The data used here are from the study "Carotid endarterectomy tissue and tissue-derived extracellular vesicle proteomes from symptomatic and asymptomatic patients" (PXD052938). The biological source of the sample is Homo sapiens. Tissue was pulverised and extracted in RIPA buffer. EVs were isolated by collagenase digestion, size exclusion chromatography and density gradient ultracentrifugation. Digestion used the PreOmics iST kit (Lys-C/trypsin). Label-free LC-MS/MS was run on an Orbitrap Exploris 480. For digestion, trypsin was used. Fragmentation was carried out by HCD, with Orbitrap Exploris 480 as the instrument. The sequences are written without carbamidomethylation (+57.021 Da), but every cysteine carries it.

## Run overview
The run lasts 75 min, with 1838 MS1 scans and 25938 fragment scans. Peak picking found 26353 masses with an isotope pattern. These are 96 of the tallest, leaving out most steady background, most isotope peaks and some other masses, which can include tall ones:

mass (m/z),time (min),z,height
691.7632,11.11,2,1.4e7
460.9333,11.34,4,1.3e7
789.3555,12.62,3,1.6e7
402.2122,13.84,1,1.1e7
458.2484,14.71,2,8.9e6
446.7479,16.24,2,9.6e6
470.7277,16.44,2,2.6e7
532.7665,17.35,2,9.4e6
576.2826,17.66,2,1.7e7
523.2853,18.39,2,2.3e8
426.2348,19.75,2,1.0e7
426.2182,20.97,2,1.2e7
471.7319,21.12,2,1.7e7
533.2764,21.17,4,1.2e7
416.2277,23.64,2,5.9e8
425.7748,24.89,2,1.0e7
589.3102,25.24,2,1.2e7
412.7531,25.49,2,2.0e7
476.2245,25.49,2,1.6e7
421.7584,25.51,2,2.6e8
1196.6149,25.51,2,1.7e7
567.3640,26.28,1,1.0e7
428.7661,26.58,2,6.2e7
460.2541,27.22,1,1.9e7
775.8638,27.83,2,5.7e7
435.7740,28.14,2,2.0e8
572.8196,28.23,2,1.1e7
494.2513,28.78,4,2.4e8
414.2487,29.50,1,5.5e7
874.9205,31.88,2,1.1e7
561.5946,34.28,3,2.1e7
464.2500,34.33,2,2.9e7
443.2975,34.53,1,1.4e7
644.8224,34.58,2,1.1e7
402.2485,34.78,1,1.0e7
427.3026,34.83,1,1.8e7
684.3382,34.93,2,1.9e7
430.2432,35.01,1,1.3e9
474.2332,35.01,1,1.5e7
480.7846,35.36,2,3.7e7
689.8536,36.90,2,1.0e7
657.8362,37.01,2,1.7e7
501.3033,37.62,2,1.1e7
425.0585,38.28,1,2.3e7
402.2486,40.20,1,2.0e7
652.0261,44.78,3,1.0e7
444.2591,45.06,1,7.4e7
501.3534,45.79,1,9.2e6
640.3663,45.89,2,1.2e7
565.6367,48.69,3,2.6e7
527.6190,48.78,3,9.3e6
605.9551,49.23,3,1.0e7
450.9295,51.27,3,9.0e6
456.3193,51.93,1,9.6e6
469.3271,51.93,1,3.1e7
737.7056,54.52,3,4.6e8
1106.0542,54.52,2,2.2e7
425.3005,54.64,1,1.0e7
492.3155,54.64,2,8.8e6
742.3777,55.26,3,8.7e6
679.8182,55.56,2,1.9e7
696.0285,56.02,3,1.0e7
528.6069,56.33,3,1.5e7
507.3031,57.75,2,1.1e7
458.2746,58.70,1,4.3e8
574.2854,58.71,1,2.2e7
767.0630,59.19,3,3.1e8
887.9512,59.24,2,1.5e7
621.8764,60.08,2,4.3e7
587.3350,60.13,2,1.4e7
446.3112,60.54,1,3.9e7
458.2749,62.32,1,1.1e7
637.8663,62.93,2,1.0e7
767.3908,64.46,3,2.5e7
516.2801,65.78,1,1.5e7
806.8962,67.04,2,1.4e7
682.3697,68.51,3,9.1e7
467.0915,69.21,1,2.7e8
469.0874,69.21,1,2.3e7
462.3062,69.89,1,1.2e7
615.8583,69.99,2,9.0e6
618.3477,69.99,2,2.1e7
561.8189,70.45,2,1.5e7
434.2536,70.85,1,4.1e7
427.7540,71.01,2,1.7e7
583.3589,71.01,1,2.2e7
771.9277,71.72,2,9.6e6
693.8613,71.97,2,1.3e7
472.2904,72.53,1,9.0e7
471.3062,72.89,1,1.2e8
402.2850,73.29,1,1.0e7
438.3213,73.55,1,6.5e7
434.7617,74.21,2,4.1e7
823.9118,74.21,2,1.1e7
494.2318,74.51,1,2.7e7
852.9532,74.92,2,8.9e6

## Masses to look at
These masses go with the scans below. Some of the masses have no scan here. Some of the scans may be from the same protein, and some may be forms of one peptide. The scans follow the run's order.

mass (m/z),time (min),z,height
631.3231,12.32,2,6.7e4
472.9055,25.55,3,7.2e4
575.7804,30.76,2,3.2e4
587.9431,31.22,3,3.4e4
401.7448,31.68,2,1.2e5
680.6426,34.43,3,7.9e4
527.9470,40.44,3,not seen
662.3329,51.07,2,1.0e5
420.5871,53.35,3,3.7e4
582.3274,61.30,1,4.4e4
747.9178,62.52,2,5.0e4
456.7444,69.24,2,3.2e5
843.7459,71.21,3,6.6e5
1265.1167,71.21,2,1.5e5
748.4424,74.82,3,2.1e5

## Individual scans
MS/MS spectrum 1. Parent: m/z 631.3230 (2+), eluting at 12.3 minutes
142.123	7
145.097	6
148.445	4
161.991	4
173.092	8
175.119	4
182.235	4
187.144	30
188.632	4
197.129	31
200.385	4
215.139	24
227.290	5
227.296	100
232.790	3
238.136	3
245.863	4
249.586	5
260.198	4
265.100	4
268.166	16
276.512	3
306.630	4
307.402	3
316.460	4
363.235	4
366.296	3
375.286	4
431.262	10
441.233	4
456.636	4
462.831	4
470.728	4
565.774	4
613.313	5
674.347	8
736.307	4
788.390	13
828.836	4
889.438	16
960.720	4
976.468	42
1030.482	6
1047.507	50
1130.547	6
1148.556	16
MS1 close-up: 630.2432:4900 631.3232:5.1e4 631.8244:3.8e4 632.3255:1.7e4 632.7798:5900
First choice: ITASTNNEGNLK
Match probability: 99%
From: Apolipoprotein B-100 (APOB, P04114)
Fragment assignments: 260.198 y(2) | 431.262 y(4) | 674.347 y(6) | 788.390 y(7) | 889.438 y(8) | 976.468 y(9) | 1047.507 y(10) | 1148.556 y(11) | 215.139 b(2) | 1030.482 y(10)-NH3 | 1130.547 y(11)-H2O | 565.774 y(11)-H2O++ | 197.129 b(2)-H2O | 268.166 b(3)-H2O | 187.144 a(2) | 145.097 internal TA-CO | 173.092 internal TA

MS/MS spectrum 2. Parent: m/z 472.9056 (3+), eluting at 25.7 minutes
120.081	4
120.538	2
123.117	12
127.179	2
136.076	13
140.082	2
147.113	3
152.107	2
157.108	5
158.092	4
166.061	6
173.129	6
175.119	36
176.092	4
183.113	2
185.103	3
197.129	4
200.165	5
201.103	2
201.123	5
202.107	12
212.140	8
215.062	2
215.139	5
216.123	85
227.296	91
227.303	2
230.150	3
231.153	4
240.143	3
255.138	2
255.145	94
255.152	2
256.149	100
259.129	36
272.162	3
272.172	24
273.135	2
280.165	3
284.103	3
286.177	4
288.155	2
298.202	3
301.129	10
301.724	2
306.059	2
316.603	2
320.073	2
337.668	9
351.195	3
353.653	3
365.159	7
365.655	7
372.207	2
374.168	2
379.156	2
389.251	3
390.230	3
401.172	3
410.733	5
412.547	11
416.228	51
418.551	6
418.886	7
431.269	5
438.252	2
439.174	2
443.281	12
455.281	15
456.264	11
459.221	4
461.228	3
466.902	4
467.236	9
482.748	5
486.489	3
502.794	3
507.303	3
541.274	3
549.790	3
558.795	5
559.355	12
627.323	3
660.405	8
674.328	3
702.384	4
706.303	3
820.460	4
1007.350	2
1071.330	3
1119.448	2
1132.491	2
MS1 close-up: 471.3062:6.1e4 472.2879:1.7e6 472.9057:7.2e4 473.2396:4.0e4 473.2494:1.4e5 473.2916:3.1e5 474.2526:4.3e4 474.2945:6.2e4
First choice: YHW[Trp->Kynurenin]EHTGLTLR
Match probability: 40%
From: Apolipoprotein B-100 (APOB, P04114), if the peptide is right
Fragment assignments: 175.119 y(1) | 389.251 y(3) | 559.355 y(5) | 660.405 y(6) | 558.795 y(9)++ | 627.323 y(10)++ | 418.551 y(10)+++ | 301.129 b(2) | 379.156 b(5)++ | 157.108 y(1)-H2O | 158.092 y(1)-NH3 | 390.230 y(7)-H2O++ | 549.790 y(9)-H2O++ | 273.135 a(2) | 466.902 parent-H2O+++ | 136.076 immonium Y | 418.886 y(10)+++ isotope

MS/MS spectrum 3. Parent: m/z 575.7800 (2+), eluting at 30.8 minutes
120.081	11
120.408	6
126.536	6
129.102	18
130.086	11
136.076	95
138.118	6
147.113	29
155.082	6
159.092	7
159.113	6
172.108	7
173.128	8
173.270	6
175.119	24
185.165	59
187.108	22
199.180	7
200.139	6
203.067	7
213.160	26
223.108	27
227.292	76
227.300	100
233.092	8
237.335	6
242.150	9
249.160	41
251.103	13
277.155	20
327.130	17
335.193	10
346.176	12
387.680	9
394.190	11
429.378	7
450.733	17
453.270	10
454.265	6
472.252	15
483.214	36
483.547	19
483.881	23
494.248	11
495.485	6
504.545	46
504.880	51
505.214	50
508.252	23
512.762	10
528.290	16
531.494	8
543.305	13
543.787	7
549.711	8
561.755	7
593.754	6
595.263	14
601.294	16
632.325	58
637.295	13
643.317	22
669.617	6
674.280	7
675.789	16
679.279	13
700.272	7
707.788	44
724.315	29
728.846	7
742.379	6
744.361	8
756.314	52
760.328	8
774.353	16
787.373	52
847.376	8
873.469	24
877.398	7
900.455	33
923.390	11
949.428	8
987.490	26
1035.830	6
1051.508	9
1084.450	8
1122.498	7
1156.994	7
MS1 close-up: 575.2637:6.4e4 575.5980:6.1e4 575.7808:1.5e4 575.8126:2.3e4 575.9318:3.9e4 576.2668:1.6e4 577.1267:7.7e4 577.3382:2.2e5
First choice: YSLWEHSTK
Match probability: 99%
From: Apolipoprotein B-100 (APOB, P04114)
Fragment assignments: 147.113 y(1) | 335.193 y(3) | 472.252 y(4) | 601.294 y(5) | 787.373 y(6) | 394.190 y(6)++ | 900.455 y(7) | 450.733 y(7)++ | 987.490 y(8) | 494.248 y(8)++ | 251.103 b(2) | 129.102 y(1)-H2O | 130.086 y(1)-NH3 | 233.092 b(2)-H2O | 346.176 b(3)-H2O | 223.108 a(2) | 136.076 immonium Y | 159.092 immonium W

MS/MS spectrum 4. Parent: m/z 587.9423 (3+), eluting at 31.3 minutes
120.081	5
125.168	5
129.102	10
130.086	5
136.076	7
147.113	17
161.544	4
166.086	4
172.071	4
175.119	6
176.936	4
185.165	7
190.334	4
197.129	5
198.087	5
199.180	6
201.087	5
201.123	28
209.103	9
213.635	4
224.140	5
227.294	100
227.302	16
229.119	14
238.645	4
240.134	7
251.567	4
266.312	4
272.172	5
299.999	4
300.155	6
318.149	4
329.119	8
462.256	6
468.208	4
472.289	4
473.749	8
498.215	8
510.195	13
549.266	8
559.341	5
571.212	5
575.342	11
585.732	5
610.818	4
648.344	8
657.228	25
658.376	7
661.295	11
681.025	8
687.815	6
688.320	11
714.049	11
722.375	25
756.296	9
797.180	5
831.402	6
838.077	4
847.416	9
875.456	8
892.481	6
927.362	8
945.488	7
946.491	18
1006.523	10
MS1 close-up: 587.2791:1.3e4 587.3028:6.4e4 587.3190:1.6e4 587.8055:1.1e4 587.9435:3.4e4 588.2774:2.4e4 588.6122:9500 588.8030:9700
First choice: HEQDM[Oxidation]VNGIM[Oxidation]LSVEK
Match probability: 99%
From: Apolipoprotein B-100 (APOB, P04114)
Fragment assignments: 147.113 y(1) | 462.256 y(4) | 575.342 y(5) | 722.375 y(6) | 892.481 y(8) | 1006.523 y(9) | 198.087 b(3)++ | 510.195 b(4) | 657.228 b(5) | 329.119 b(5)++ | 756.296 b(6) | 927.362 b(8) | 129.102 y(1)-H2O | 130.086 y(1)-NH3 | 658.376 y(6)-CH4SO | 875.456 y(8)-NH3 | 585.732 b(10)-NH3++ | 318.149 internal GIM[Oxidation]

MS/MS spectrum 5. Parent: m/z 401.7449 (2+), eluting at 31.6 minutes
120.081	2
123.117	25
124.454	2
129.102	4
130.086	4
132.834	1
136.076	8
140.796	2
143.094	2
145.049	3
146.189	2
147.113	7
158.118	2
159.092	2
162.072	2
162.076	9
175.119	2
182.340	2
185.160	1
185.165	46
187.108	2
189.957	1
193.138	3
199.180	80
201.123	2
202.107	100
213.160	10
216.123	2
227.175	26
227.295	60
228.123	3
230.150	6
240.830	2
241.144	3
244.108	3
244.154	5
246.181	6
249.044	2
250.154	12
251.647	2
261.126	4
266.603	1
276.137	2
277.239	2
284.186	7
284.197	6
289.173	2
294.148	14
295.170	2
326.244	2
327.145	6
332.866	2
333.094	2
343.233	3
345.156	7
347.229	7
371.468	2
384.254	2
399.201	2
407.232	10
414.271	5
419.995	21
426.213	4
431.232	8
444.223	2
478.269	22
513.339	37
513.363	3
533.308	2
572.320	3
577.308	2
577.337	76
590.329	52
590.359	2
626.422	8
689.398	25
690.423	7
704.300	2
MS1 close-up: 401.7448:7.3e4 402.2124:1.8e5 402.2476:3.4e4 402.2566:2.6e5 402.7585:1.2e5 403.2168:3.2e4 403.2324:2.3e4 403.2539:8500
First choice: IVGWTVK
Match probability: 99%
From: Apolipoprotein B-100 (APOB, P04114)
Fragment assignments: 147.113 y(1) | 246.181 y(2) | 347.229 y(3) | 533.308 y(4) | 590.329 y(5) | 689.398 y(6) | 213.160 b(2) | 129.102 y(1)-H2O | 130.086 y(1)-NH3 | 572.320 y(5)-H2O | 185.165 a(2) | 327.145 internal GWT-H2O | 345.156 internal GWT | 444.223 internal VGWT | 159.092 immonium W

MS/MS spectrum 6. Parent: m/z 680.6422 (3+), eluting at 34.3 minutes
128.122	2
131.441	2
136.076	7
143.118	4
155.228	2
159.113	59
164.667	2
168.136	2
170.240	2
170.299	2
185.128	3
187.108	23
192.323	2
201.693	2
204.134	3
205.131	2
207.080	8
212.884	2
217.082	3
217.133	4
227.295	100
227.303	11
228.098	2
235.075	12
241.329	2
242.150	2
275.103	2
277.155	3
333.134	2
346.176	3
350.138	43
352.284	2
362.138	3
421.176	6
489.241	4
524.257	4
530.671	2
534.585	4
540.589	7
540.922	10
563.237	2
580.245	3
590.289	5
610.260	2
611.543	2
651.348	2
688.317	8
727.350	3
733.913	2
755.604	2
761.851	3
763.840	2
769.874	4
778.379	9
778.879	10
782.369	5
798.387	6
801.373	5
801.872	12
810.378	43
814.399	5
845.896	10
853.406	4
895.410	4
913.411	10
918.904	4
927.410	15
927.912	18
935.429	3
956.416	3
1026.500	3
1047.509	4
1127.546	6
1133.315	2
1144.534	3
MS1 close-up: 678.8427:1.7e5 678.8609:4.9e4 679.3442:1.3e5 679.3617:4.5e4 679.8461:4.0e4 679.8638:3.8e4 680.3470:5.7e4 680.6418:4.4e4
First choice: SVM[Dioxidation]APFTM[Oxidation]TIDAHTNGNGK
Match probability: 90%
From: Apolipoprotein B-100 (APOB, P04114)
Fragment assignments: 204.134 y(2) | 489.241 y(5) | 590.289 y(6) | 727.350 y(7) | 798.387 y(8) | 913.411 y(9) | 1026.500 y(10) | 1127.546 y(11) | 688.317 y(13)++ | 761.851 y(14)++ | 810.378 y(15)++ | 845.896 y(16)++ | 927.410 y(17)++ | 187.108 b(2) | 350.138 b(3) | 421.176 b(4) | 918.904 b(17)++ | 895.410 y(9)-H2O | 778.379 y(15)-CH4SO++ | 801.373 y(15)-H2O++ | 801.872 y(15)-NH3++ | 159.113 a(2) | 207.080 internal M[Dioxidation]A-CO | 235.075 internal M[Dioxidation]A | 346.176 internal PFT | 778.879 y(15)-CH4SO++ isotope | 927.912 y(17)++ isotope

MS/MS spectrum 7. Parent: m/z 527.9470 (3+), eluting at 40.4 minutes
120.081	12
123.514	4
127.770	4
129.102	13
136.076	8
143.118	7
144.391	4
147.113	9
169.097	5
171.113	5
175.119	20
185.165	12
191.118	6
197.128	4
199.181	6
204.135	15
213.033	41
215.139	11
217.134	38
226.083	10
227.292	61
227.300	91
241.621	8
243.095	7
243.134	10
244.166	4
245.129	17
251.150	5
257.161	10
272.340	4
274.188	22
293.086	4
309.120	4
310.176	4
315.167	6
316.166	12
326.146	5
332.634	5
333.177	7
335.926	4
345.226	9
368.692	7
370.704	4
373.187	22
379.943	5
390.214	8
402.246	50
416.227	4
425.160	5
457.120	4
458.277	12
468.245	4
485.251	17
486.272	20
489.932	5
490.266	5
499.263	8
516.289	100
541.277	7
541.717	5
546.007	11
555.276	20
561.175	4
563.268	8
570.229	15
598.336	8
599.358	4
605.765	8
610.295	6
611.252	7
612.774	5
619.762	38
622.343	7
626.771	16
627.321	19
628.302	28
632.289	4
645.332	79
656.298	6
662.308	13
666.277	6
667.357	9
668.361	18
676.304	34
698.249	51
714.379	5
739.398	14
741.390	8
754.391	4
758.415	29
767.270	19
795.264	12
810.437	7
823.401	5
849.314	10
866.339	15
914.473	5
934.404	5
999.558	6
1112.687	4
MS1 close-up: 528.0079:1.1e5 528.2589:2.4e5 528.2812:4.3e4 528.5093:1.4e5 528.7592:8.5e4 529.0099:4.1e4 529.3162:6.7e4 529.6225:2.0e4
First choice: HIYAISSAALSASYK
Match probability: 90%
From: Apolipoprotein B-100 (APOB, P04114)
Fragment assignments: 147.113 y(1) | 310.176 y(2) | 468.245 y(4) | 555.276 y(5) | 668.361 y(6) | 739.398 y(7) | 810.437 y(8) | 390.214 y(12)+++ | 251.150 b(2) | 485.251 b(4) | 598.336 b(5) | 914.473 b(9) | 129.102 y(1)-H2O | 714.379 y(14)-NH3++ | 667.357 b(6)-H2O | 754.391 b(7)-H2O | 136.076 immonium Y

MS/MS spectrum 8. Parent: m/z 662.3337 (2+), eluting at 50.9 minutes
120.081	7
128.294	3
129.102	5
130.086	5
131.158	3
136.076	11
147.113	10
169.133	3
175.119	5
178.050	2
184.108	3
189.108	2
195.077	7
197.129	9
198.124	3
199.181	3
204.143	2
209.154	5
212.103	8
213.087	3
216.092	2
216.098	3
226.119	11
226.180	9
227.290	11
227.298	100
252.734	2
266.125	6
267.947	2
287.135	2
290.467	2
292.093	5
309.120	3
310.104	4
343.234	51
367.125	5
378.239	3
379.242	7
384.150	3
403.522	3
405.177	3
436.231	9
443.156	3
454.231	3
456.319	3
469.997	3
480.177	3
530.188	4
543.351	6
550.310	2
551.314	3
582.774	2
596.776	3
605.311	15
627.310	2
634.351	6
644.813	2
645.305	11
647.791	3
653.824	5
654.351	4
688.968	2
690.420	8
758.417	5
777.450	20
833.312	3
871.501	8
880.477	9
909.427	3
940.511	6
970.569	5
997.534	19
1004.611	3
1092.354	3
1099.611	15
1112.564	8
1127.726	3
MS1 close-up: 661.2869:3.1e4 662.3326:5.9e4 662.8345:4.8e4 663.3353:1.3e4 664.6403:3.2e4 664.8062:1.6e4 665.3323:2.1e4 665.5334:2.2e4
First choice: NPN[Deamidated]GYSFSIPVK
Match probability: 99%
From: Apolipoprotein B-100 (APOB, P04114)
Fragment assignments: 147.113 y(1) | 343.234 y(3) | 456.319 y(4) | 543.351 y(5) | 690.420 y(6) | 777.450 y(7) | 940.511 y(8) | 997.534 y(9) | 1112.564 y(10) | 605.311 y(11)++ | 212.103 b(2) | 384.150 b(4) | 129.102 y(1)-H2O | 130.086 y(1)-NH3 | 195.077 b(2)-NH3 | 309.120 b(3)-H2O | 310.104 b(3)-NH3 | 367.125 b(4)-NH3 | 530.188 b(5)-NH3 | 184.108 a(2) | 653.824 parent-NH3++ | 120.081 immonium F | 136.076 immonium Y

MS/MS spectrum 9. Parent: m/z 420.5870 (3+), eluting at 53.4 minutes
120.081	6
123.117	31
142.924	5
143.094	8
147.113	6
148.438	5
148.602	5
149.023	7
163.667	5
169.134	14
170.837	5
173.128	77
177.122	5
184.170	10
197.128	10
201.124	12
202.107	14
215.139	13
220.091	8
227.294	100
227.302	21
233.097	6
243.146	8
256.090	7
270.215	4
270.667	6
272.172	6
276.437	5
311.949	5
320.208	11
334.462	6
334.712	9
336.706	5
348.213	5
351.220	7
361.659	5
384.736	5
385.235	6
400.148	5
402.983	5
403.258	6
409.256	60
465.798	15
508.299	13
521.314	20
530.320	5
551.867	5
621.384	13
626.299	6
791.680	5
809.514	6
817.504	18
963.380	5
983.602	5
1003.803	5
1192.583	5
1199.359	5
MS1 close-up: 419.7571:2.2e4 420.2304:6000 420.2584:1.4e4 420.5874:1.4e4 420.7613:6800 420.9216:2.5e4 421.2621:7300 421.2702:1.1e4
First choice: SLELPVLHVPR
Match probability: 99%
From: Apolipoprotein B-100 (APOB, P04114)
Fragment assignments: 272.172 y(2) | 508.299 y(4) | 621.384 y(5) | 817.504 y(7) | 409.256 y(7)++ | 465.798 y(8)++ | 530.320 y(9)++ | 201.124 b(2) | 521.314 y(9)-H2O++ | 173.128 a(2)

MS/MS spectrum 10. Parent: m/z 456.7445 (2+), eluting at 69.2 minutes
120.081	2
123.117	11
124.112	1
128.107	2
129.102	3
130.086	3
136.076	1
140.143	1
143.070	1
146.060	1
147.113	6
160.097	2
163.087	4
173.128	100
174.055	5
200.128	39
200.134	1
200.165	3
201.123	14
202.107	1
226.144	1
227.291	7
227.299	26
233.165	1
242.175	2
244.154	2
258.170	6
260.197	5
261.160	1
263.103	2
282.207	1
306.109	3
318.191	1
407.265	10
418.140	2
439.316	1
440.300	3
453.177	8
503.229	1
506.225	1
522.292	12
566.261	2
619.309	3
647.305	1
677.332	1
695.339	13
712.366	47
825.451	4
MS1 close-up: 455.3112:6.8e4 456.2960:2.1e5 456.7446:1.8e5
First choice: SLW[Trp->Kynurenin]DFLK
Match probability: 90%
From: Apolipoprotein B-100 (APOB, P04114)
Fragment assignments: 147.113 y(1) | 260.197 y(2) | 407.265 y(3) | 522.292 y(4) | 712.366 y(5) | 825.451 y(6) | 201.123 b(2) | 506.225 b(4) | 129.102 y(1)-H2O | 130.086 y(1)-NH3 | 695.339 y(5)-NH3 | 173.128 a(2) | 233.165 internal FL-CO | 261.160 internal FL | 263.103 internal DF | 306.109 internal W[Trp->Kynurenin]D | 453.177 internal W[Trp->Kynurenin]DF | 566.261 internal LW[Trp->Kynurenin]DF | 120.081 immonium F

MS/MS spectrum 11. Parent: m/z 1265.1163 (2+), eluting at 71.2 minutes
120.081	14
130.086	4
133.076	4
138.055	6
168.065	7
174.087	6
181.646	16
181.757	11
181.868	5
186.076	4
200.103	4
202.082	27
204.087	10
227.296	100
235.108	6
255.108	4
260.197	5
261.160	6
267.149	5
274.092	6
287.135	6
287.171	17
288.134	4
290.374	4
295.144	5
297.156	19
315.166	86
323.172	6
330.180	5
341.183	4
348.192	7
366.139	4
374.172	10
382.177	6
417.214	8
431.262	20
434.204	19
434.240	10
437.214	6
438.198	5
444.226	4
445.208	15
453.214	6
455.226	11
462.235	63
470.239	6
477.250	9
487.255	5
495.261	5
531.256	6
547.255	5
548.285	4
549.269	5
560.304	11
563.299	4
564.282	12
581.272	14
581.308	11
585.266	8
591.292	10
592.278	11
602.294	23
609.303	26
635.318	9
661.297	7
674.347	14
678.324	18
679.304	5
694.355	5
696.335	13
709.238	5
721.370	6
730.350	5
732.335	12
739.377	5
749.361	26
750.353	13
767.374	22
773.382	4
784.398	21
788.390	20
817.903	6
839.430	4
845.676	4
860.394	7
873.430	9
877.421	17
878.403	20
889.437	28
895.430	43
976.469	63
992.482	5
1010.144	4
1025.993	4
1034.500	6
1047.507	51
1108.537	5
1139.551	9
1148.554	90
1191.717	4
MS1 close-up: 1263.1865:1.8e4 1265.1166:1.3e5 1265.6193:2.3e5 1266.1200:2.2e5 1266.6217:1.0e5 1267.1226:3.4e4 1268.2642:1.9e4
Compared with scan 1, this peptide measures about 1267.59 Da heavier. Shared peaks include that scan's y(2), y(4), y(6), y(7), y(8), y(9), y(10) and y(11).
First choice: NSLFFSAQPFEITASTNNEGNLK
Match probability: 99%
From: Apolipoprotein B-100 (APOB, P04114)
Fragment assignments: 260.197 y(2) | 431.262 y(4) | 560.304 y(5) | 674.347 y(6) | 788.390 y(7) | 889.437 y(8) | 976.469 y(9) | 1047.507 y(10) | 1148.554 y(11) | 817.903 y(15)++ | 1034.500 y(19)++ | 202.082 b(2) | 315.166 b(3) | 462.235 b(4) | 609.303 b(5) | 696.335 b(6) | 767.374 b(7) | 895.430 b(8) | 992.482 b(9) | 1139.551 b(10) | 130.086 y(1)-NH3 | 1025.993 y(19)-NH3++ | 297.156 b(3)-H2O | 444.226 b(4)-H2O | 445.208 b(4)-NH3 | 591.292 b(5)-H2O | 592.278 b(5)-NH3 | 678.324 b(6)-H2O | 679.304 b(6)-NH3 | 749.361 b(7)-H2O | 877.421 b(8)-H2O | 878.403 b(8)-NH3 | 174.087 a(2) | 287.171 a(3) | 434.240 a(4) | 581.308 a(5) | 739.377 a(7) | 200.103 internal AQ | 235.108 internal FS | 261.160 internal LF | 267.149 internal FF-CO | 287.135 internal SAQ | 295.144 internal FF | 330.180 internal SLF-H2O | 348.192 internal SLF | 374.172 internal PFE | 382.177 internal FFS | 434.204 internal FSAQ | 453.214 internal FFSA | 487.255 internal PFEI | 495.261 internal SLFF | 120.081 immonium F

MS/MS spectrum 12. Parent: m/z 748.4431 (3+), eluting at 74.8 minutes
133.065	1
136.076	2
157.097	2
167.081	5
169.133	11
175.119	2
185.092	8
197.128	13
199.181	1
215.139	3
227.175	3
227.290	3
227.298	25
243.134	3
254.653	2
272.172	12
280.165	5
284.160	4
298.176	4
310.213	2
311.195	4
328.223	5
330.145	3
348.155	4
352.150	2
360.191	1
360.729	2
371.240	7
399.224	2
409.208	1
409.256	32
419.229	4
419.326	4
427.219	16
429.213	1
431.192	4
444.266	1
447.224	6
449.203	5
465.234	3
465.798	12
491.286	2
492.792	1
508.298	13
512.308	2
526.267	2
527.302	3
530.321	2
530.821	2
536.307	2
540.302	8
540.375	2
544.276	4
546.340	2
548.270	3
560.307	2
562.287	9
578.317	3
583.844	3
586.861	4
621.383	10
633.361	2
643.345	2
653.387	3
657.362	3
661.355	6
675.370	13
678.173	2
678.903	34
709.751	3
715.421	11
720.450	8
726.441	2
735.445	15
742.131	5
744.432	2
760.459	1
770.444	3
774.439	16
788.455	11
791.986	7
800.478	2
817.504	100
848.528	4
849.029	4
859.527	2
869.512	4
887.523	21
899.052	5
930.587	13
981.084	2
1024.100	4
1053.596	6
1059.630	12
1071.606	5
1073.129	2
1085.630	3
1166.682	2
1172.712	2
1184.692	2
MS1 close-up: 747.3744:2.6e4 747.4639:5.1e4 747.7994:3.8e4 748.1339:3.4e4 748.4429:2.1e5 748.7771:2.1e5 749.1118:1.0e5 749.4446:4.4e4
Against scan 9, the neutral mass is about 983.57 Da heavier. The peaks in common include that scan's y(2), y(4), y(5), y(7), y(7)++, y(8)++ and y(9)++. Shifted by that mass: that scan's b(2) to 1184.692 (b(11) here).
First choice: VPSYTLILPSLELPVLHVPR
Match probability: 95%
From: Apolipoprotein B-100 (APOB, P04114)
Fragment assignments: 175.119 y(1) | 272.172 y(2) | 371.240 y(3) | 508.298 y(4) | 254.653 y(4)++ | 621.383 y(5) | 311.195 y(5)++ | 720.450 y(6) | 360.729 y(6)++ | 817.504 y(7) | 409.256 y(7)++ | 930.587 y(8) | 465.798 y(8)++ | 1059.630 y(9) | 530.321 y(9)++ | 1172.712 y(10) | 586.861 y(10)++ | 678.903 y(12)++ | 735.445 y(13)++ | 791.986 y(14)++ | 848.528 y(15)++ | 899.052 y(16)++ | 1024.100 y(18)++ | 715.421 y(19)+++ | 197.128 b(2) | 284.160 b(3) | 447.224 b(4) | 548.270 b(5) | 661.355 b(6) | 774.439 b(7) | 887.523 b(8) | 1071.606 b(10) | 1184.692 b(11) | 800.478 y(7)-NH3 | 726.441 y(13)-H2O++ | 429.213 b(4)-H2O | 643.345 b(6)-H2O | 869.512 b(8)-H2O | 1053.596 b(10)-H2O | 1166.682 b(11)-H2O | 169.133 a(2) | 419.229 a(4) | 633.361 a(6) | 859.527 a(8) | 157.097 internal PS-CO | 167.081 internal PS-H2O | 185.092 internal PS | 199.181 internal LI-CO | 215.139 internal TL | 227.175 internal LI | 243.134 internal LE | 280.165 internal LPS-H2O | 298.176 internal LPS | 310.213 internal LPV | 328.223 internal TLI | 330.145 internal PSY-H2O | 348.155 internal PSY | 352.150 internal SYT | 427.219 internal PSLE | 449.203 internal PSYT | 465.234 internal SYTL | 491.286 internal YTLI | 540.302 internal PSLEL | 546.340 internal PVLHV | 562.287 internal PSYTL | 675.370 internal PSYTLI | 136.076 immonium Y | 530.821 y(9)++ isotope | 849.029 y(15)++ isotope

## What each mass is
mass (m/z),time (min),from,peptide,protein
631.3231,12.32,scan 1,ITASTNNEGNLK,APOB
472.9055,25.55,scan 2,YHW[Trp->Kynurenin]EHTGLTLR (only a guess),"APOB, if the peptide is right"
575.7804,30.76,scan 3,YSLWEHSTK,APOB
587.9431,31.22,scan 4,HEQDM[Oxidation]VNGIM[Oxidation]LSVEK,APOB
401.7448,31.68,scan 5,IVGWTVK,APOB
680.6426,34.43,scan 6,SVM[Dioxidation]APFTM[Oxidation]TIDAHTNGNGK,APOB
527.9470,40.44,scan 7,HIYAISSAALSASYK,APOB
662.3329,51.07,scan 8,NPN[Deamidated]GYSFSIPVK,APOB
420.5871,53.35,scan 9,SLELPVLHVPR,APOB
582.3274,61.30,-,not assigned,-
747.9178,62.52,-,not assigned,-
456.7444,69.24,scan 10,SLW[Trp->Kynurenin]DFLK,APOB
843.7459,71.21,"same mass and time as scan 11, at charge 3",NSLFFSAQPFEITASTNNEGNLK,APOB
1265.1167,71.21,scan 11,NSLFFSAQPFEITASTNNEGNLK,APOB
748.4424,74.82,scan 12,VPSYTLILPSLELPVLHVPR,APOB

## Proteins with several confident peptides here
- Scans 1, 3, 4, 5, 6, 7, 8, 9, 10, 11 and 12: 11 peptides of Apolipoprotein B-100 (APOB, P04114). These scans cover residues 746-760, 1838-1852, 1898-1916, 3035-3057, 3292-3311, 3560-3568, 3683-3689, 3713-3724 and 4393-4399 of its 4563 residues. Scan 2 may belong here too.